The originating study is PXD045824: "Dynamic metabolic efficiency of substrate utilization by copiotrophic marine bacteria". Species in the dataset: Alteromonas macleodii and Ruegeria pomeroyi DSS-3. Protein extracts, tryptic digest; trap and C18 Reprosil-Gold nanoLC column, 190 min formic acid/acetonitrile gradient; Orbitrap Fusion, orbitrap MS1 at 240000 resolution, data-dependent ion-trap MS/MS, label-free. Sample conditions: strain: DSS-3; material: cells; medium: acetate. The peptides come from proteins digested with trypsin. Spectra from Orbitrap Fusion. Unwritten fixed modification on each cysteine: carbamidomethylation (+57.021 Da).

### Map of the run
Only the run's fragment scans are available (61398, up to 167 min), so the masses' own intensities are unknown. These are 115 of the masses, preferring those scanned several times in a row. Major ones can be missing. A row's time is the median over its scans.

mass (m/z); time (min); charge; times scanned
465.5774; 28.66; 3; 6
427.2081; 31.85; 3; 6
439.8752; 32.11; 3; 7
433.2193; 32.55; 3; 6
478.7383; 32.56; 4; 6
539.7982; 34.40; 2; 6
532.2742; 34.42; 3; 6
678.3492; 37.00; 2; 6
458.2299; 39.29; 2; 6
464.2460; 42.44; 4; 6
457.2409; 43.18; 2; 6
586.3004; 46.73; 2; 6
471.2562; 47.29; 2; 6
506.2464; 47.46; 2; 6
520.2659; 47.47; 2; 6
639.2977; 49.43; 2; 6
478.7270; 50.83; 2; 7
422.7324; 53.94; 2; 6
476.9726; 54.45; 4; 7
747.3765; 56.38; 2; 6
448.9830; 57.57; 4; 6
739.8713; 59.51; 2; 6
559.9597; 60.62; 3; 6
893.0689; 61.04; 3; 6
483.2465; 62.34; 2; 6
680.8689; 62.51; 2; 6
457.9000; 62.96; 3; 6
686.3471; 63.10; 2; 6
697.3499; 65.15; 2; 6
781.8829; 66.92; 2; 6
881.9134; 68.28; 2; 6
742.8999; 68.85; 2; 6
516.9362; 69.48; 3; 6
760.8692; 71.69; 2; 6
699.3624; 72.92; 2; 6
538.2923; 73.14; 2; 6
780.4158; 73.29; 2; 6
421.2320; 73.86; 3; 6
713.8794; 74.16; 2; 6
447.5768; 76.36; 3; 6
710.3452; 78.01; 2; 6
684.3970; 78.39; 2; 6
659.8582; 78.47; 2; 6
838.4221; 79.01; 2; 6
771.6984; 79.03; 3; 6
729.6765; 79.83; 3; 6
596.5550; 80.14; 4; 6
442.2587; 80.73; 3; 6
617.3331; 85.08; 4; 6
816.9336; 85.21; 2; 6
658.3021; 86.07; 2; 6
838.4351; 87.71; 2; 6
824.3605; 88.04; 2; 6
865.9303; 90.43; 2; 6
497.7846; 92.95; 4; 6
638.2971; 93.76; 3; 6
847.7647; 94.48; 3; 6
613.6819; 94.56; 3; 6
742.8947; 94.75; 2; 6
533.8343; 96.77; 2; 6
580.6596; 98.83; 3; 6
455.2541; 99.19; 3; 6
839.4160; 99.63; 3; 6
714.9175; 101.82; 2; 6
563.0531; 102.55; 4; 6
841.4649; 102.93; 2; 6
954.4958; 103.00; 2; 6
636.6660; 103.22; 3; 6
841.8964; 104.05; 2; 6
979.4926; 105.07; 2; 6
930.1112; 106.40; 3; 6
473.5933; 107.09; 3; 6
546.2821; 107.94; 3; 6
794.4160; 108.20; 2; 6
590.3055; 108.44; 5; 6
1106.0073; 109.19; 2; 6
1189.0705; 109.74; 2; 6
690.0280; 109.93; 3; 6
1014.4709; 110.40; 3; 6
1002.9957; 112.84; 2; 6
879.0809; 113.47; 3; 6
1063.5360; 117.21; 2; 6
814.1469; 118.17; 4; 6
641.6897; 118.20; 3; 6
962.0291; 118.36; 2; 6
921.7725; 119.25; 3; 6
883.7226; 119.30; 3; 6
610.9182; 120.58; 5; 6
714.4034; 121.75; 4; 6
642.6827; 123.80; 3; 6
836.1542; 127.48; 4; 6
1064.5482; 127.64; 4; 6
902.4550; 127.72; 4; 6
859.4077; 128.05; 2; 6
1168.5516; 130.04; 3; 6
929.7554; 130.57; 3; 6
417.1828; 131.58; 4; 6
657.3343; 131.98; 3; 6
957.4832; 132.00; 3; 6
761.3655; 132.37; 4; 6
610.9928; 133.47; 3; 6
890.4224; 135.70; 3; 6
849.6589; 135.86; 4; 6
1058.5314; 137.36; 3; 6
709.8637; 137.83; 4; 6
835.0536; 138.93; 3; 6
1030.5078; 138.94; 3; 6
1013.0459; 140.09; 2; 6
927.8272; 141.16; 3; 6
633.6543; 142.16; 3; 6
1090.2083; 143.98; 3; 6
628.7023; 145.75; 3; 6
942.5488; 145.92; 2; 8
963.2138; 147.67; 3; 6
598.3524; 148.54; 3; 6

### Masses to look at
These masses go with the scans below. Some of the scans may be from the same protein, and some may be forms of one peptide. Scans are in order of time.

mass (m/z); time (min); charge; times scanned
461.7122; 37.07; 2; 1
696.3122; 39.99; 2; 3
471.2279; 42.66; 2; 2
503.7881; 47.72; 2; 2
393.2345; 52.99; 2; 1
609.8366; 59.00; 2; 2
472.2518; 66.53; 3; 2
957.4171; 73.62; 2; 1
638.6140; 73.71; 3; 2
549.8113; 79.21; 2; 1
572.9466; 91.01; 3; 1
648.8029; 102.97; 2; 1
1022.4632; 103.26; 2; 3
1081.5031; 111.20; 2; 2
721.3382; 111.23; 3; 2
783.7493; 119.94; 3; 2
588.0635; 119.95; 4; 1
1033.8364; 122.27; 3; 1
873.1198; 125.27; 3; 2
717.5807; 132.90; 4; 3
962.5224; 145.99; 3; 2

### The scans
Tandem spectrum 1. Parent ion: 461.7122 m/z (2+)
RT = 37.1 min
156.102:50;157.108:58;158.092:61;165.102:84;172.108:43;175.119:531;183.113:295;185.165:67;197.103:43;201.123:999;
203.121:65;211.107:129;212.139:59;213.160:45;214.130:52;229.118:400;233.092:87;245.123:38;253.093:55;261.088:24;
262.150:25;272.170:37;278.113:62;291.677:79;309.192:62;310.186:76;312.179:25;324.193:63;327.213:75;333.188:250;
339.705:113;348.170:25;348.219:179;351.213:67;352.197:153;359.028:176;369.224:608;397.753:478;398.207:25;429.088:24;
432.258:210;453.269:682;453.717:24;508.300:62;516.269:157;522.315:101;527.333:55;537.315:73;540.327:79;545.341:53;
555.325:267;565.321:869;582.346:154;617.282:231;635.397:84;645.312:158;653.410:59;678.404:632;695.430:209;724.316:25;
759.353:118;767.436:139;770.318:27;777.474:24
First choice: YNEGFHR - 0.90
Matched peaks:
175.119 y1
312.179 y2
516.269 y4
645.312 y5
759.353 y6
278.113 b2
157.108 y1-H2O
158.092 y1-NH3
261.088 b2-NH3
Another precursor seems to contribute: EVIGRPPR, charge 2, m/z 462.28; its peaks: b2 229.118, y2 272.170, y3 369.224, b5 555.325, y5 582.346, y6 695.430

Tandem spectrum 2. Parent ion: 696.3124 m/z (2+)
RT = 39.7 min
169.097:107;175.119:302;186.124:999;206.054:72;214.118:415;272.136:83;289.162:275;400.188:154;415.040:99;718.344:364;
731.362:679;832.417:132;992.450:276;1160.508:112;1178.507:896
First choice: NVGECTPAETSAR - 0.90
Matched peaks:
175.119 y1
731.362 y7
832.417 y8
992.450 y9
1178.507 y11
214.118 b2
400.188 b4
1160.508 y11-H2O
186.124 a2
169.097 int(PA)

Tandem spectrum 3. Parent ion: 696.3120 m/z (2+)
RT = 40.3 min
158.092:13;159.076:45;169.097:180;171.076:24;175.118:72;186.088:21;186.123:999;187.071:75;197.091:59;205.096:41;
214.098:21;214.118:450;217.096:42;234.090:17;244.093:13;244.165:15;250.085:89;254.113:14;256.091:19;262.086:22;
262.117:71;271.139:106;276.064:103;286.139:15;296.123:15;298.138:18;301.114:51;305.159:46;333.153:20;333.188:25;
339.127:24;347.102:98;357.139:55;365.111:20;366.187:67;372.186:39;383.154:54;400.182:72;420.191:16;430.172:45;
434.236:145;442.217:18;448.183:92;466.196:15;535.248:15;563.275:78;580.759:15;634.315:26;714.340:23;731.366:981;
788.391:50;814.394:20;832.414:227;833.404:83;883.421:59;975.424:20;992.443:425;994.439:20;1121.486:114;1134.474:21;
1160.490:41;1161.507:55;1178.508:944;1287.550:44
Same precursor as scan 2. Recurring here: scan 2's b2, b4, y1, y7, y8, y9 and y11.
First choice: NVGECTPAETSAR - 0.99
Matched peaks:
175.118 y1
333.188 y3
434.236 y4
563.275 y5
634.315 y6
731.366 y7
366.187 y7++
832.414 y8
992.443 y9
1121.486 y10
1178.508 y11
214.118 b2
271.139 b3
400.182 b4
158.092 y1-NH3
714.340 y7-NH3
975.424 y9-NH3
1160.490 y11-H2O
197.091 b2-NH3
254.113 b3-NH3
383.154 b4-NH3
186.123 a2
372.186 a4
159.076 int(SA)
169.097 int(PA)
187.071 int(GE)
234.090 int(CT-CO)
262.086 int(CT)
286.139 int(VGE)
298.138 int(PAE)
347.102 int(GEC)
430.172 int(CTPA)

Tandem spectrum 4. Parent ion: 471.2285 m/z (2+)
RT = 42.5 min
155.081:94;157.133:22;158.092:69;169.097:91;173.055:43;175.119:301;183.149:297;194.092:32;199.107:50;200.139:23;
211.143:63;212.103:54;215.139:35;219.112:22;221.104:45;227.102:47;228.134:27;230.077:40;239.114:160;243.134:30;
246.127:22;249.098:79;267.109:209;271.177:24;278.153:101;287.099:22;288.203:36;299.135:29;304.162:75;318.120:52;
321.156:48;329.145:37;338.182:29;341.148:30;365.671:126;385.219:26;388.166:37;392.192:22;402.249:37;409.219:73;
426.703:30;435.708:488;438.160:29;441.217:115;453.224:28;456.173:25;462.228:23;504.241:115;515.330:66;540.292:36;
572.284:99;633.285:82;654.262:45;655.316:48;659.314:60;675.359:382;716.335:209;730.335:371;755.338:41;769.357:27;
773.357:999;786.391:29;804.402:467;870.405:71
First choice: APGGSYAYR - 0.99
Matched peaks:
175.119 y1
338.182 y2
409.219 y3
572.284 y4
659.314 y5
716.335 y6
773.357 y7
870.405 y8
435.708 y8++
169.097 b2
158.092 y1-NH3
321.156 y2-NH3
392.192 y3-NH3
426.703 y8-H2O++
155.081 int(PG)
212.103 int(PGG)
299.135 int(PGGS)
Another precursor seems to contribute: DGNDVYMK, charge 2, m/z 471.21; its peaks: b2 173.055, y2 278.153, b3 287.099, y3 441.217, y5 655.316, y6 769.357

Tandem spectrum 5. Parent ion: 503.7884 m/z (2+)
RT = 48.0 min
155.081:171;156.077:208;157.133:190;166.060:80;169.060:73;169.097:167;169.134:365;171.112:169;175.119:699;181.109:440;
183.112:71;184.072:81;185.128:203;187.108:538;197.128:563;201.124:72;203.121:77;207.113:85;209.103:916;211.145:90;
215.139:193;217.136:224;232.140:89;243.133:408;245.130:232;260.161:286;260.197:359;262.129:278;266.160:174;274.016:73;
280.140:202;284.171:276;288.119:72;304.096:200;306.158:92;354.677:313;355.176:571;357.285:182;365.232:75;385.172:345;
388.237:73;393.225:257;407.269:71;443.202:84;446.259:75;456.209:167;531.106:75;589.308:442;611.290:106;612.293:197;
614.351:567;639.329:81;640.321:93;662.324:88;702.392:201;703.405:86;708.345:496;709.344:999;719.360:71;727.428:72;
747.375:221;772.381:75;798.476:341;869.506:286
First choice: HAALPAGELK - 0.99
Matched peaks:
260.197 y2
446.259 y4
614.351 y6
727.428 y7
798.476 y8
869.506 y9
209.103 b2
280.140 b3
393.225 b4
747.375 b8
262.129 b3-H2O
181.109 a2
365.232 a4

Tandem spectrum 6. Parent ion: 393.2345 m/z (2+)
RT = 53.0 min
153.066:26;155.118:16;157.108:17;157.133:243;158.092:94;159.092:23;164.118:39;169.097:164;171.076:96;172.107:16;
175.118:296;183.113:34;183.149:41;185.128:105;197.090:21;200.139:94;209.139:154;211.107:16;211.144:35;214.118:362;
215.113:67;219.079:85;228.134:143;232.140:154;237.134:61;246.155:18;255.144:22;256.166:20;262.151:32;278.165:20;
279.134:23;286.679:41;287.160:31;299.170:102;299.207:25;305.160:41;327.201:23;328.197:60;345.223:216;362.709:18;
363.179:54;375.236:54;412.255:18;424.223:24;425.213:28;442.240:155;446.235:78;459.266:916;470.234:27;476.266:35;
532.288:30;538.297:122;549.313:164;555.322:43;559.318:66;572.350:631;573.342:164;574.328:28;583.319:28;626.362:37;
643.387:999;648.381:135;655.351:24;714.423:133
First choice: AAALNLGR - 0.99
Matched peaks:
175.118 y1
232.140 y2
345.223 y3
459.266 y4
572.350 y5
286.679 y5++
643.387 y6
714.423 y7
214.118 b3
327.201 b4
157.108 y1-H2O
158.092 y1-NH3
215.113 y2-NH3
328.197 y3-NH3
442.240 y4-NH3
555.322 y5-NH3
278.165 y5-NH3++
626.362 y6-NH3
424.223 b5-NH3
299.207 a4
157.133 int(AL-CO)
185.128 int(AL)
200.139 int(LN-CO)
228.134 int(LN)
256.166 int(AAL)
299.170 int(ALN)
412.255 int(ALNL)

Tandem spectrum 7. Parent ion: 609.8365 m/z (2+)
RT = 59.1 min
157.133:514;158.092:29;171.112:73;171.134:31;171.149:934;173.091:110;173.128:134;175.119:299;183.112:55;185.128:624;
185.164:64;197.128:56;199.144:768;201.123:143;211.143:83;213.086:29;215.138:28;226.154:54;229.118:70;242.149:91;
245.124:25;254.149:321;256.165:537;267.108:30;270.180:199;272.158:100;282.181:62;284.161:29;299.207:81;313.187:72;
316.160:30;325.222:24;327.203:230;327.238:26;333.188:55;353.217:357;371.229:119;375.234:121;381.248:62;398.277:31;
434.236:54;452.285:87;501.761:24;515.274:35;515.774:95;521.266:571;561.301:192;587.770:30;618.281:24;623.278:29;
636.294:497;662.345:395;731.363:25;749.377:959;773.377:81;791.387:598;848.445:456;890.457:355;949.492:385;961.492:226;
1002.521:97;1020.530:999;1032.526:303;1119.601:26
First choice: VVATVIDSTASR - 0.99
Matched peaks:
175.119 y1
333.188 y3
434.236 y4
521.266 y5
636.294 y6
749.377 y7
848.445 y8
949.492 y9
1020.530 y10
1119.601 y11
199.144 b2
270.180 b3
371.229 b4
158.092 y1-NH3
245.124 y2-NH3
316.160 y3-NH3
618.281 y6-H2O
731.363 y7-H2O
1002.521 y10-H2O
501.761 y10-H2O++
353.217 b4-H2O
452.285 b5-H2O
171.149 a2
171.112 int(VA)
173.091 int(AT)
173.128 int(TV-CO)
183.112 int(TV-H2O)
201.123 int(TV)
229.118 int(ID)
254.149 int(VAT-H2O)
272.158 int(VAT)

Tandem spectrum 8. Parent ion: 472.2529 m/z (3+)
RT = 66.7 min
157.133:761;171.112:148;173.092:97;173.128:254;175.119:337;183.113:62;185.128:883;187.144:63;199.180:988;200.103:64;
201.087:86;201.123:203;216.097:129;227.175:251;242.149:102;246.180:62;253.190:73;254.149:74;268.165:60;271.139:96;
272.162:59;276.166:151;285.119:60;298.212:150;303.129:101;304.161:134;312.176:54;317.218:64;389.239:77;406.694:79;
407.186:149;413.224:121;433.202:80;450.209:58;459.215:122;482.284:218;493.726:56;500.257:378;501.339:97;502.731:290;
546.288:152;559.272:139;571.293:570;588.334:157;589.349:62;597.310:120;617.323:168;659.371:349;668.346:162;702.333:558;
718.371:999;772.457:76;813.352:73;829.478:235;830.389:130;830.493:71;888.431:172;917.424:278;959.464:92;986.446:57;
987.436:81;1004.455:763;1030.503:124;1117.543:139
First choice: IAIISSQMASHTR - 0.99
Matched peaks:
175.119 y1
276.166 y2
413.224 y3
500.257 y4
571.293 y5
702.333 y6
830.389 y7
917.424 y8
459.215 y8++
1004.455 y9
502.731 y9++
1117.543 y10
559.272 y10++
185.128 b2
298.212 b3
406.694 y7-H2O++
407.186 y7-NH3++
450.209 y8-H2O++
986.446 y9-H2O
987.436 y9-NH3
493.726 y9-H2O++
157.133 a2
173.128 int(IS-CO)
183.113 int(IS-H2O)
199.180 int(II-CO)
201.123 int(IS)
216.097 int(SQ)
227.175 int(II)
285.119 int(SSQ-H2O)
303.129 int(SSQ)
Another precursor seems to contribute: IATVAAGYADGLHR, charge 3, m/z 472.25; its peaks: y2 312.176, y4 482.284, y5 597.310, y6 668.346, y8 888.431, y9 959.464, y10 1030.503

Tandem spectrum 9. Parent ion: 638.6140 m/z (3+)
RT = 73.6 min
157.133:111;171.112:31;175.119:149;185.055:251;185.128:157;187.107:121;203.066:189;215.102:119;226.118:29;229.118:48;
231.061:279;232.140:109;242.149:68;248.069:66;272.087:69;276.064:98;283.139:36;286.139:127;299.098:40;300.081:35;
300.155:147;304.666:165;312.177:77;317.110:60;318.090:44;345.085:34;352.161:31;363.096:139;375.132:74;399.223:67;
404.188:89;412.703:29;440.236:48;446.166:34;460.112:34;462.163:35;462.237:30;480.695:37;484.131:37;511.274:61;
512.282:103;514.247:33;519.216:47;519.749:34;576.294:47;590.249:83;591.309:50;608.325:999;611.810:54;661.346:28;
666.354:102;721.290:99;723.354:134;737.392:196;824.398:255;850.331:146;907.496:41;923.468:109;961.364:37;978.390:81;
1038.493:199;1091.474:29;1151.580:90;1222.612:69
First choice: DDSCDVALDVTDPAQHR - 0.99
Matched peaks:
175.119 y1
312.177 y2
440.236 y3
511.274 y4
608.325 y5
304.666 y5++
723.354 y6
824.398 y7
412.703 y7++
923.468 y8
462.237 y8++
1038.493 y9
519.749 y9++
1151.580 y10
576.294 y10++
1222.612 y11
611.810 y11++
661.346 y12++
231.061 b2
318.090 b3
404.188 y7-NH3++
300.081 b3-H2O
460.112 b4-H2O
203.066 a2
157.133 int(AL-CO)
171.112 int(VA)
185.128 int(AL)
187.107 int(DV-CO)
215.102 int(DV)
229.118 int(LD)
248.069 int(SC)
276.064 int(CD)
286.139 int(DVA)
300.155 int(ALD)
345.085 int(DSC-H2O)
363.096 int(DSC)
375.132 int(CDV)
399.223 int(DVAL)
446.166 int(CDVA)
462.163 int(SCDV)

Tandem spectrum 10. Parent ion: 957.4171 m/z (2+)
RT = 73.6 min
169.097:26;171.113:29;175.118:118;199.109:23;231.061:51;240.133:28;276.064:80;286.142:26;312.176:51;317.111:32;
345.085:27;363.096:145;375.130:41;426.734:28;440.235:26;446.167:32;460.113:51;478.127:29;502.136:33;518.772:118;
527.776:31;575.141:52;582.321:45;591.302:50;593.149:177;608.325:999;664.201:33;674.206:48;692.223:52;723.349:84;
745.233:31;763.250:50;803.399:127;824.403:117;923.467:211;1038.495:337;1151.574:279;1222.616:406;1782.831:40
The same neutral mass as scan 9, in a different charge state and at about the same time. Shared peaks include that scan's y3, y5, y6, y7, y8, y9, y10 and y11.
First choice: DDSCDVALDVTDPAQHR - 0.99
Matched peaks:
175.118 y1
312.176 y2
440.235 y3
608.325 y5
723.349 y6
824.403 y7
923.467 y8
1038.495 y9
1151.574 y10
1222.616 y11
231.061 b2
478.127 b4
593.149 b5
692.223 b6
763.250 b7
591.302 y5-NH3
460.113 b4-H2O
575.141 b5-H2O
674.206 b6-H2O
745.233 b7-H2O
169.097 int(PA)
171.113 int(VA)
276.064 int(CD)
345.085 int(DSC-H2O)
363.096 int(DSC)
375.130 int(CDV)
446.167 int(CDVA)

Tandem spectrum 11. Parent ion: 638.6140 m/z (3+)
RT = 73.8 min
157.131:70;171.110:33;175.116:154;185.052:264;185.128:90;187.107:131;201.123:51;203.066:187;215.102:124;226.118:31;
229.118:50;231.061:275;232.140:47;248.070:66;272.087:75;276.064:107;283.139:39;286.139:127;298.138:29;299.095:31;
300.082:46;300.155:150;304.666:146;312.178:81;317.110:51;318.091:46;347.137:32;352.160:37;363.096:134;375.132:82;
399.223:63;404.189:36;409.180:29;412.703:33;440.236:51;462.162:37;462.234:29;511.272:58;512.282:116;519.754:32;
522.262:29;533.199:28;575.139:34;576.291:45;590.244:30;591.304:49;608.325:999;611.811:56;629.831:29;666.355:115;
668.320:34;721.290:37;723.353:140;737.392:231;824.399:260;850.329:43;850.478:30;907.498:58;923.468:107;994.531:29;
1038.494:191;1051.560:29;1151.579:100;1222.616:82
Same precursor as scan 9 and at about the same time. Recurring here: that scan's y8, y8++, y9, y9++, y10, y10++, y11 and y11++.
First choice: DDSCDVALDVTDPAQHR - 0.99
Matched peaks:
175.116 y1
312.178 y2
440.236 y3
511.272 y4
608.325 y5
304.666 y5++
723.353 y6
824.399 y7
412.703 y7++
923.468 y8
462.234 y8++
1038.494 y9
519.754 y9++
1151.579 y10
576.291 y10++
1222.616 y11
611.811 y11++
231.061 b2
318.091 b3
591.304 y5-NH3
404.189 y7-NH3++
300.082 b3-H2O
575.139 b5-H2O
203.066 a2
185.128 int(AL)
187.107 int(DV-CO)
201.123 int(VT)
215.102 int(DV)
229.118 int(LD)
248.070 int(SC)
276.064 int(CD)
286.139 int(DVA)
300.155 int(ALD)
363.096 int(DSC)
375.132 int(CDV)
399.223 int(DVAL)
462.162 int(SCDV)

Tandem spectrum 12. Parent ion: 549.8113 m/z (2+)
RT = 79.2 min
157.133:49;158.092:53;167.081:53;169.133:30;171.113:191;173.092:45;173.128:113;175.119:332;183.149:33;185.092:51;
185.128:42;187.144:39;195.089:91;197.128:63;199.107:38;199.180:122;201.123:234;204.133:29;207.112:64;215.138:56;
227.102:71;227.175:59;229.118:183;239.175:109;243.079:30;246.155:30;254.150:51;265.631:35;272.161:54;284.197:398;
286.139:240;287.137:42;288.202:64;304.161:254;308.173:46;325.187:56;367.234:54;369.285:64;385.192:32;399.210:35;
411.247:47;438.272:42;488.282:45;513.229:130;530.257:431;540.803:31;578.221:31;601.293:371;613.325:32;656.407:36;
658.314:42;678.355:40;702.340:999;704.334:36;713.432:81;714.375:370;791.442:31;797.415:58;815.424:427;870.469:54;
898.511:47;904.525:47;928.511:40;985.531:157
First choice: LGLLTAPEER - 0.99
Matched peaks:
175.119 y1
304.161 y2
530.257 y4
601.293 y5
702.340 y6
815.424 y7
928.511 y8
985.531 y9
171.113 b2
284.197 b3
158.092 y1-NH3
287.137 y2-NH3
513.229 y4-NH3
797.415 y7-H2O
399.210 y7-H2O++
540.803 prec-H2O++
173.092 int(TA)
187.144 int(LT-CO)
197.128 int(LT-H2O)
199.107 int(PE-CO)
199.180 int(LL-CO)
215.138 int(LT)
227.102 int(PE)
227.175 int(LL)

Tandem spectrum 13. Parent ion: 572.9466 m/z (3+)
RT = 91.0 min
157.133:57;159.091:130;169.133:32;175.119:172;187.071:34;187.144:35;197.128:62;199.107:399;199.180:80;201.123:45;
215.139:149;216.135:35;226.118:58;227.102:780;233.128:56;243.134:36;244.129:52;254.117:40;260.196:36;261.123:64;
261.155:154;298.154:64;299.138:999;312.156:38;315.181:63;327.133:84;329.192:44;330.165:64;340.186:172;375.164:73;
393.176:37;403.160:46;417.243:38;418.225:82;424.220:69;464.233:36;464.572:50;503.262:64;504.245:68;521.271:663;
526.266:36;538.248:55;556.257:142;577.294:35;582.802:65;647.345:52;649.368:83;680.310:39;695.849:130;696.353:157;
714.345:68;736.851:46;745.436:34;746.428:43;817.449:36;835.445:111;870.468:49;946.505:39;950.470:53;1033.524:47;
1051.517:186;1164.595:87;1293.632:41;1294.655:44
First choice: YYPEITDWKPYNK - 0.99
Matched peaks:
261.155 y2
424.220 y3
521.271 y4
649.368 y5
835.445 y6
418.225 y6++
950.470 y7
1051.517 y8
526.266 y8++
1164.595 y9
582.802 y9++
695.849 y11++
464.233 y11+++
327.133 b2
1293.632 b10
244.129 y2-NH3
503.262 y4-H2O
504.245 y4-NH3
1033.524 y8-H2O
299.138 a2
187.144 int(IT-CO)
197.128 int(IT-H2O)
199.107 int(PE-CO)
215.139 int(IT)
227.102 int(PE)
233.128 int(YP-CO)
243.134 int(EI)
261.123 int(YP)
312.156 int(ITD-H2O)
315.181 int(WK)
330.165 int(ITD)
340.186 int(PEI)
375.164 int(PYN)
403.160 int(TDW)
556.257 int(PEITD)
159.091 immonium W
464.572 y11+++ iso1
696.353 y11++ iso1

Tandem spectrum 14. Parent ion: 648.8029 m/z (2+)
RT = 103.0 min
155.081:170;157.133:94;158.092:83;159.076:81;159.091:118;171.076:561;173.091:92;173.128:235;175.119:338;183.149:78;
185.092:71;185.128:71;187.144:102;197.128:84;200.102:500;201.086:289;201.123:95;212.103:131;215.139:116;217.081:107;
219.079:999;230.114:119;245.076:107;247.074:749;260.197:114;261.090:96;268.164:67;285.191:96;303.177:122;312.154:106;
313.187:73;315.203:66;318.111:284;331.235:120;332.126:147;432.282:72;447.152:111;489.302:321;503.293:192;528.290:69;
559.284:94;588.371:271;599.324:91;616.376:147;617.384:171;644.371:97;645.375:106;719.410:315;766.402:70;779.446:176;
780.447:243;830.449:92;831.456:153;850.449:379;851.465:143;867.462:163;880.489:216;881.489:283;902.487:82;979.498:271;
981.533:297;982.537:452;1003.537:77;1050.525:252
First choice: DMAEMMVGTALK - 0.99
Matched peaks:
260.197 y2
331.235 y3
432.282 y4
489.302 y5
588.371 y6
719.410 y7
850.449 y8
979.498 y9
1050.525 y10
247.074 b2
318.111 b3
447.152 b4
219.079 a2
212.103 int(GTA-H2O)
230.114 int(GTA)
332.126 int(MAE)
Another precursor seems to contribute: GAALTTYLSLAGR, charge 2, m/z 647.36; its peaks: y1 175.119, b3 200.102, y3 303.177, b4 313.187, y5 503.293, y6 616.376, y8 880.489, y9 981.533

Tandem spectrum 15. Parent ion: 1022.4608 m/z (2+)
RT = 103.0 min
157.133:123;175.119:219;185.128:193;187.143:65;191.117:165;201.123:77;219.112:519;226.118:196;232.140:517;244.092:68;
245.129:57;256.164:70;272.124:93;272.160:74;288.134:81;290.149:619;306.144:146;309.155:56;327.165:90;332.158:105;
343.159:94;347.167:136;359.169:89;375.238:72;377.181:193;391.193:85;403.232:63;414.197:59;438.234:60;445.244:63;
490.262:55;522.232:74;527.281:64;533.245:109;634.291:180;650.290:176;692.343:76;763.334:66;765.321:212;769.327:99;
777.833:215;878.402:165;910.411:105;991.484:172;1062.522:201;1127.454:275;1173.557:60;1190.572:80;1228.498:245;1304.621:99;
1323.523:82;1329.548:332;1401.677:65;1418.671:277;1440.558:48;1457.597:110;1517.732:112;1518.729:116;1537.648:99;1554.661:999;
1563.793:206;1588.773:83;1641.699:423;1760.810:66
First choice: FAALSPQTTGCFETWDGR - 0.99
Matched peaks:
175.119 y1
232.140 y2
347.167 y3
533.245 y4
634.291 y5
763.334 y6
910.411 y7
1127.454 y9
1228.498 y10
1329.548 y11
1457.597 y12
1554.661 y13
777.833 y13++
1641.699 y14
219.112 b2
290.149 b3
403.232 b4
490.262 b5
1537.648 y13-NH3
769.327 y13-NH3++
191.117 a2
375.238 a4
157.133 int(AL-CO)
185.128 int(AL)
201.123 int(LS)
226.118 int(PQ)
256.164 int(AAL)
272.160 int(ALS)
288.134 int(TW)
309.155 int(PQT-H2O)
327.165 int(PQT)
414.197 int(SPQT)

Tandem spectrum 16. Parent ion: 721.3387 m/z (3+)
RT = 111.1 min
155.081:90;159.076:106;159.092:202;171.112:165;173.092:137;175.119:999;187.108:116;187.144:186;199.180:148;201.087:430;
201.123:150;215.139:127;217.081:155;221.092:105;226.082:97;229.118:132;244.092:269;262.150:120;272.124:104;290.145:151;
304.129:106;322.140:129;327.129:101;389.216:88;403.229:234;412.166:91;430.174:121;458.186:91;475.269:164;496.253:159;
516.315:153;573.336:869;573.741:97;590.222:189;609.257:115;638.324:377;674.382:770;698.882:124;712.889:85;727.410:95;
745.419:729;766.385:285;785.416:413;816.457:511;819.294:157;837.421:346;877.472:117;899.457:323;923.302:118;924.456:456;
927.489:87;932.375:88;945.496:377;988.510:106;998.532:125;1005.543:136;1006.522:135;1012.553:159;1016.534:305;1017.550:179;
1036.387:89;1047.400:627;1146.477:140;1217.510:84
First choice: TDMGGQGGDIDVAEAATGLIDR - 0.99
Matched peaks:
175.119 y1
290.145 y2
403.229 y3
516.315 y4
573.336 y5
674.382 y6
745.419 y7
816.457 y8
945.496 y9
1016.534 y10
217.081 b2
590.222 b6
819.294 b9
932.375 b10
1047.400 b11
1146.477 b12
1217.510 b13
727.410 y7-H2O
927.489 y9-H2O
998.532 y10-H2O
155.081 int(AT-H2O)
159.076 int(TG)
171.112 int(VA)
173.092 int(AT)
201.087 int(AE)
201.123 int(DI-CO)
229.118 int(DI)
272.124 int(AEA)

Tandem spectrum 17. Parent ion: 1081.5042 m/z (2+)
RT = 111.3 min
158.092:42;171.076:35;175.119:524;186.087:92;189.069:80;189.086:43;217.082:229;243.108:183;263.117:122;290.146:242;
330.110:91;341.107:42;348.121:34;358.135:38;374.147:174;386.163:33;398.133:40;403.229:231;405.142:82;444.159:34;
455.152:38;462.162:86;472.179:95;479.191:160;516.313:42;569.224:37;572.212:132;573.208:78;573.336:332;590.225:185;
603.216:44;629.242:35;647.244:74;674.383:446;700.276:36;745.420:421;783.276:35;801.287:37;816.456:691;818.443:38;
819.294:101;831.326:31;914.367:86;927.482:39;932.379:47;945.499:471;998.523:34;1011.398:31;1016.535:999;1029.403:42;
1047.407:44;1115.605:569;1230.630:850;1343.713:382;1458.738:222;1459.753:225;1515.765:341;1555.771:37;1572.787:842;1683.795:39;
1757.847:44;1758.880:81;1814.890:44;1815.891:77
The same neutral mass as scan 16, at another charge and at about the same time. The peaks in common include that scan's y3, y4, y5, y6, y7, y8, y9 and y10.
First choice: TDMGGQGGDIDVAEAATGLIDR - 0.99
Matched peaks:
175.119 y1
290.146 y2
403.229 y3
516.313 y4
573.336 y5
674.383 y6
745.420 y7
816.456 y8
945.499 y9
1016.535 y10
1115.605 y11
1230.630 y12
1343.713 y13
1458.738 y14
1515.765 y15
1572.787 y16
1757.847 y18
1814.890 y19
217.082 b2
348.121 b3
405.142 b4
462.162 b5
590.225 b6
647.244 b7
819.294 b9
932.379 b10
1047.407 b11
158.092 y1-NH3
927.482 y9-H2O
998.523 y10-H2O
1555.771 y16-NH3
330.110 b3-H2O
444.159 b5-H2O
572.212 b6-H2O
801.287 b9-H2O
914.367 b10-H2O
1029.403 b11-H2O
189.086 a2
186.087 int(GQ)
189.069 int(MG)
243.108 int(GGQ)
358.135 int(QGGD)
374.147 int(MGGQ)
1459.753 y14 iso1
1815.891 y19 iso1

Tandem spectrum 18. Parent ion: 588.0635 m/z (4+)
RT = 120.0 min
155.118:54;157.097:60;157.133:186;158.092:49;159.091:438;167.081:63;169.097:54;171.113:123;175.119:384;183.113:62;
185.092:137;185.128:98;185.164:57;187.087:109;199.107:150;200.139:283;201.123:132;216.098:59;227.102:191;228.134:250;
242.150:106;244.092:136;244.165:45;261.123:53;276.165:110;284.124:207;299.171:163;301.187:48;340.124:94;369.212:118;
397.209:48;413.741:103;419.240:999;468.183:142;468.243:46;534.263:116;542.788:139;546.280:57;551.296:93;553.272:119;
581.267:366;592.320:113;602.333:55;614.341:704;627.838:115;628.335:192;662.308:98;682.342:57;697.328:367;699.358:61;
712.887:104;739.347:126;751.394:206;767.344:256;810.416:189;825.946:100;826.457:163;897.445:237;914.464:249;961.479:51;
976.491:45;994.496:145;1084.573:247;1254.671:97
First choice: NLATDLAPEGIAVGIYHPGWVR - 0.99
Matched peaks:
175.119 y1
614.341 y5
751.394 y6
914.464 y7
1084.573 y9
542.788 y9++
592.320 y10++
1254.671 y11
627.838 y11++
712.887 y13++
825.946 y15++
228.134 b2
299.171 b3
628.335 b6
699.358 b7
158.092 y1-NH3
897.445 y7-NH3
682.342 b7-NH3
200.139 a2
157.097 int(VG)
157.133 int(LA-CO)
169.097 int(AP)
171.113 int(GI)
185.128 int(LA)
199.107 int(PE-CO)
227.102 int(PE)
242.150 int(GIA)
284.124 int(PEG)
397.209 int(DLAP)
468.243 int(PEGIA)
159.091 immonium W
Another precursor seems to contribute: SDHAGLWPSLYDPFR, charge 3, m/z 587.62; its peaks: b3 340.124, y3 419.240, b5 468.183, y4 534.263, b6 581.267, y5 697.328, b7 767.344, y6 810.416, y8 994.496

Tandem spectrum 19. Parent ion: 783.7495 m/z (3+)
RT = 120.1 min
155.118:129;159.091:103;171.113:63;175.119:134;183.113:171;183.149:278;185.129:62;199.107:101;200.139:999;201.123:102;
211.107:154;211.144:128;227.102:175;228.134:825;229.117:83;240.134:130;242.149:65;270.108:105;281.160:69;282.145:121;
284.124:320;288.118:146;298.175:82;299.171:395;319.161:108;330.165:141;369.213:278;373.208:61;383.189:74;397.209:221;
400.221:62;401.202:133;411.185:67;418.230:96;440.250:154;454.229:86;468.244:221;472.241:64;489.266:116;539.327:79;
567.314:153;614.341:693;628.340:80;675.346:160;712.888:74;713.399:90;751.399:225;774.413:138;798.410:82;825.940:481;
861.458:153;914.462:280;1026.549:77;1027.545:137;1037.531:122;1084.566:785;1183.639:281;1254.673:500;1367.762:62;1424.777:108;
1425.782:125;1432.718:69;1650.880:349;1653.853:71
The same neutral mass as scan 18, at another charge and at about the same time. The peaks in common include that scan's y1, y5, y6, y7, y9, y11, y13++ and y15++.
First choice: NLATDLAPEGIAVGIYHPGWVR - 0.99
Matched peaks:
175.119 y1
614.341 y5
751.399 y6
914.462 y7
1027.545 y8
1084.566 y9
1183.639 y10
1254.673 y11
1367.762 y12
1424.777 y13
712.888 y13++
1650.880 y15
825.940 y15++
861.458 y16++
228.134 b2
299.171 b3
400.221 b4
211.107 b2-NH3
281.160 b3-H2O
282.145 b3-NH3
383.189 b4-NH3
200.139 a2
171.113 int(GI)
185.129 int(LA)
199.107 int(PE-CO)
201.123 int(DL-CO)
227.102 int(PE)
229.117 int(DL)
242.149 int(GIA)
270.108 int(ATD-H2O)
284.124 int(PEG)
288.118 int(ATD)
330.165 int(TDL)
397.209 int(DLAP)
401.202 int(LATD)
468.244 int(PEGIA)
567.314 int(PEGIAV)
159.091 immonium W
1425.782 y13 iso1
Another precursor seems to contribute: GVPISPFDGHGQPYHIAGSDASGIVWAVGDK, charge 4, m/z 784.38; its peaks: y3 319.161, y4 418.230, y5 489.266, y6 675.346, y7 774.413

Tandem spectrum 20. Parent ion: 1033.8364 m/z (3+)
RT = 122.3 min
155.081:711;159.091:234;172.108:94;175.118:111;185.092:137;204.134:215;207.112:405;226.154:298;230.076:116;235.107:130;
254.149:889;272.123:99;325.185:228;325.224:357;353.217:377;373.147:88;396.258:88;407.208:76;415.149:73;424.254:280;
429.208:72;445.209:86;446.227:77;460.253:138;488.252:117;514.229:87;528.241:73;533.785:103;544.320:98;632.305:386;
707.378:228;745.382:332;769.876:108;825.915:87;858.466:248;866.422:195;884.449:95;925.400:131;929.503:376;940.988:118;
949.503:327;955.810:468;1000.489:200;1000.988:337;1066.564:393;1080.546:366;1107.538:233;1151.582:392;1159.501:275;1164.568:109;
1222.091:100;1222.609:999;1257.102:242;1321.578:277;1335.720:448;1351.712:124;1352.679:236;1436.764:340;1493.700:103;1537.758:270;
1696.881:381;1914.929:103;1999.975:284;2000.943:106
First choice: AYPGVVANDNVSFDIGEGEVHALLGENGAGK - 0.99
Matched peaks:
204.134 y2
632.305 y7
745.382 y8
858.466 y9
929.503 y10
1066.564 y11
533.785 y11++
1537.758 y16
1999.975 y20
1000.489 y20++
1164.568 y23++
1257.102 y25++
955.810 y29+++
235.107 b2
488.252 b5
429.208 y5-NH3
207.112 a2
460.253 a5
254.149 int(PGV)
353.217 int(PGVV)
424.254 int(PGVVA)
1000.988 y20++ iso1

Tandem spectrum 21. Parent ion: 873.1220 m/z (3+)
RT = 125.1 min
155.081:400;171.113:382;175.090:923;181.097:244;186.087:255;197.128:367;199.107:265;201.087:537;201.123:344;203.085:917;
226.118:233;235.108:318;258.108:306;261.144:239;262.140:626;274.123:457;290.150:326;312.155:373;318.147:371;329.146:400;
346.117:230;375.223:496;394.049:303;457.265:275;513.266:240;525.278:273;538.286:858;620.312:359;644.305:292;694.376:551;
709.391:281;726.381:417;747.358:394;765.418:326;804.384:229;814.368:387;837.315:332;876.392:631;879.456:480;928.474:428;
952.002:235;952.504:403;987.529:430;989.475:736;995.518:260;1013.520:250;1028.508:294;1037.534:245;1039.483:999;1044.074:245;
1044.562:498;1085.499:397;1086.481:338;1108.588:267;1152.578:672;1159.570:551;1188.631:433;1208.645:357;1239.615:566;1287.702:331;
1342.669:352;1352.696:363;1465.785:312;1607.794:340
First choice: AMAEQLAGRPVDLLICNAGVYLDK - 0.99
Matched peaks:
262.140 y2
375.223 y3
538.286 y4
694.376 y6
765.418 y7
879.456 y8
1039.483 y9
1152.578 y10
952.002 y17++
987.529 y18++
1044.074 y19++
203.085 b2
274.123 b3
644.305 b6
928.474 b9
513.266 b10++
1239.615 b12
620.312 b12++
1352.696 b13
1465.785 b14
175.090 a2
186.087 int(NA)
197.128 int(PV)
201.087 int(AE)
258.108 int(EQ)
312.155 int(PVD)
329.146 int(AEQ)
346.117 int(CNA)
952.504 y17++ iso1
Another precursor seems to contribute: IAQEANVSTVPGYMGLIEDADEAVK, charge 3, m/z 874.10; its peaks: b7 726.381, y7 747.358, y8 876.392, y9 989.475, b10 1013.520

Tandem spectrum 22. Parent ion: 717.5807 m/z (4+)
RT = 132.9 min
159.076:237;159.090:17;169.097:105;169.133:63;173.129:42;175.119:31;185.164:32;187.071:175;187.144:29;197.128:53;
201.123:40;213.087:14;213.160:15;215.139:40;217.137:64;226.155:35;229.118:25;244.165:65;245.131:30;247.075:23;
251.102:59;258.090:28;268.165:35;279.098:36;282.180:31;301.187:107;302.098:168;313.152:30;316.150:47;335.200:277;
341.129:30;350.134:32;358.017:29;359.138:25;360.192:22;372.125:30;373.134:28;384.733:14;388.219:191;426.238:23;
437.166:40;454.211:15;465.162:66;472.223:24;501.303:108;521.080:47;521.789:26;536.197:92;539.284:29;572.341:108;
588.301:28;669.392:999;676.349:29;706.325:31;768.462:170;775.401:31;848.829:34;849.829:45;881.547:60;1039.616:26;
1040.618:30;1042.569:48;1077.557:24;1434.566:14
First choice: unassigned

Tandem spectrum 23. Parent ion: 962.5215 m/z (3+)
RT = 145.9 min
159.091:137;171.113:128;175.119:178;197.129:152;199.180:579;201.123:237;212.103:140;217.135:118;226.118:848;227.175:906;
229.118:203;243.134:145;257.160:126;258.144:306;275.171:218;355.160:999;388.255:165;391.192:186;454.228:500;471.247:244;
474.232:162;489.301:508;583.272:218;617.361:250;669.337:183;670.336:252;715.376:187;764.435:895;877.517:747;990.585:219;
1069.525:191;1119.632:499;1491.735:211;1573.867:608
First choice: LLIMDEPTSVLTPQEVEILFQTLQK - 0.90
Matched peaks:
275.171 y2
388.255 y3
489.301 y4
617.361 y5
764.435 y6
877.517 y7
990.585 y8
1119.632 y9
227.175 b2
715.376 b6
257.160 y2-H2O
258.144 y2-NH3
199.180 a2
201.123 int(EV-CO)
226.118 int(PQ)
229.118 int(EV)
243.134 int(EI)
355.160 int(PQE)
454.228 int(PQEV)
471.247 int(EVEI)
583.272 int(PQEVE)

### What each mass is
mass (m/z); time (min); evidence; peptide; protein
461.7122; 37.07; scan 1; YNEGFHR; Fatty acid desaturase family protein (Q5LMW3)
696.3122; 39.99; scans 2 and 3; NVGECTPAETSAR; Sugar ABC transporter, ATP-binding protein (Q5LVP9)
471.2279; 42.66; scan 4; APGGSYAYR; Oxidoreductase, short-chain dehydrogenase/reductase family (Q5LP01)
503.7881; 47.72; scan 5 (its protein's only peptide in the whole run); HAALPAGELK; Ferric iron ABC transporter, permease protein (Q5LNC4) (rests on one peptide)
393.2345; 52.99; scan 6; AAALNLGR; Oxidoreductase, short-chain dehydrogenase/reductase family (Q5LP01)
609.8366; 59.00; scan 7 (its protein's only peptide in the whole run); VVATVIDSTASR; MaoC domain protein (Q5LV88) (rests on one peptide)
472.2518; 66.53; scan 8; IAIISSQMASHTR; Oxidoreductase, short-chain dehydrogenase/reductase family (Q5LP01)
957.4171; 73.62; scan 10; DDSCDVALDVTDPAQHR; Oxidoreductase, short-chain dehydrogenase/reductase family (Q5LP01)
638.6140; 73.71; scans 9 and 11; DDSCDVALDVTDPAQHR; Oxidoreductase, short-chain dehydrogenase/reductase family (Q5LP01)
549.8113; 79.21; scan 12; LGLLTAPEER; Sugar ABC transporter, ATP-binding protein (Q5LVP9)
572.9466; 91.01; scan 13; YYPEITDWKPYNK; Fatty acid desaturase family protein (Q5LMW3)
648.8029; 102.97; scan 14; DMAEMMVGTALK; Sugar ABC transporter, ATP-binding protein (Q5LVP9)
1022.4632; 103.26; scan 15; FAALSPQTTGCFETWDGR; Oxidoreductase, short-chain dehydrogenase/reductase family (Q5LP01)
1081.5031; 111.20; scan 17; TDMGGQGGDIDVAEAATGLIDR; Oxidoreductase, short-chain dehydrogenase/reductase family (Q5LP01)
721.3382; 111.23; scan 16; TDMGGQGGDIDVAEAATGLIDR; Oxidoreductase, short-chain dehydrogenase/reductase family (Q5LP01)
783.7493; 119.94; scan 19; NLATDLAPEGIAVGIYHPGWVR; Oxidoreductase, short-chain dehydrogenase/reductase family (Q5LP01)
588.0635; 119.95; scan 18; NLATDLAPEGIAVGIYHPGWVR; Oxidoreductase, short-chain dehydrogenase/reductase family (Q5LP01)
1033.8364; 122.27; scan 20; AYPGVVANDNVSFDIGEGEVHALLGENGAGK; Sugar ABC transporter, ATP-binding protein (Q5LVP9)
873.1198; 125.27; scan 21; AMAEQLAGRPVDLLICNAGVYLDK; Oxidoreductase, short-chain dehydrogenase/reductase family (Q5LP01)
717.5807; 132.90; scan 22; unlabelled; -
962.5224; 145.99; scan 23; LLIMDEPTSVLTPQEVEILFQTLQK; Sugar ABC transporter, ATP-binding protein (Q5LVP9)

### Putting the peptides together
- Scans 1 and 13: 2 peptides of Fatty acid desaturase family protein (SPO3449, Q5LMW3). These scans cover residues 176-182 and 358-370 of its 377 residues.
- Scans 2, 3, 12, 14, 20 and 23: 5 peptides of Sugar ABC transporter, ATP-binding protein (SPO0651, Q5LVP9). These scans cover residues 14-44, 158-182, 215-239 and 329-338 of its 505 residues.
- Scans 4, 6, 8, 9, 10, 11, 15, 16, 17, 18, 19 and 21: 8 peptides of Oxidoreductase, short-chain dehydrogenase/reductase family (SPO3051, Q5LP01). These scans cover residues 33-73, 114-135 and 139-208 of its 212 residues.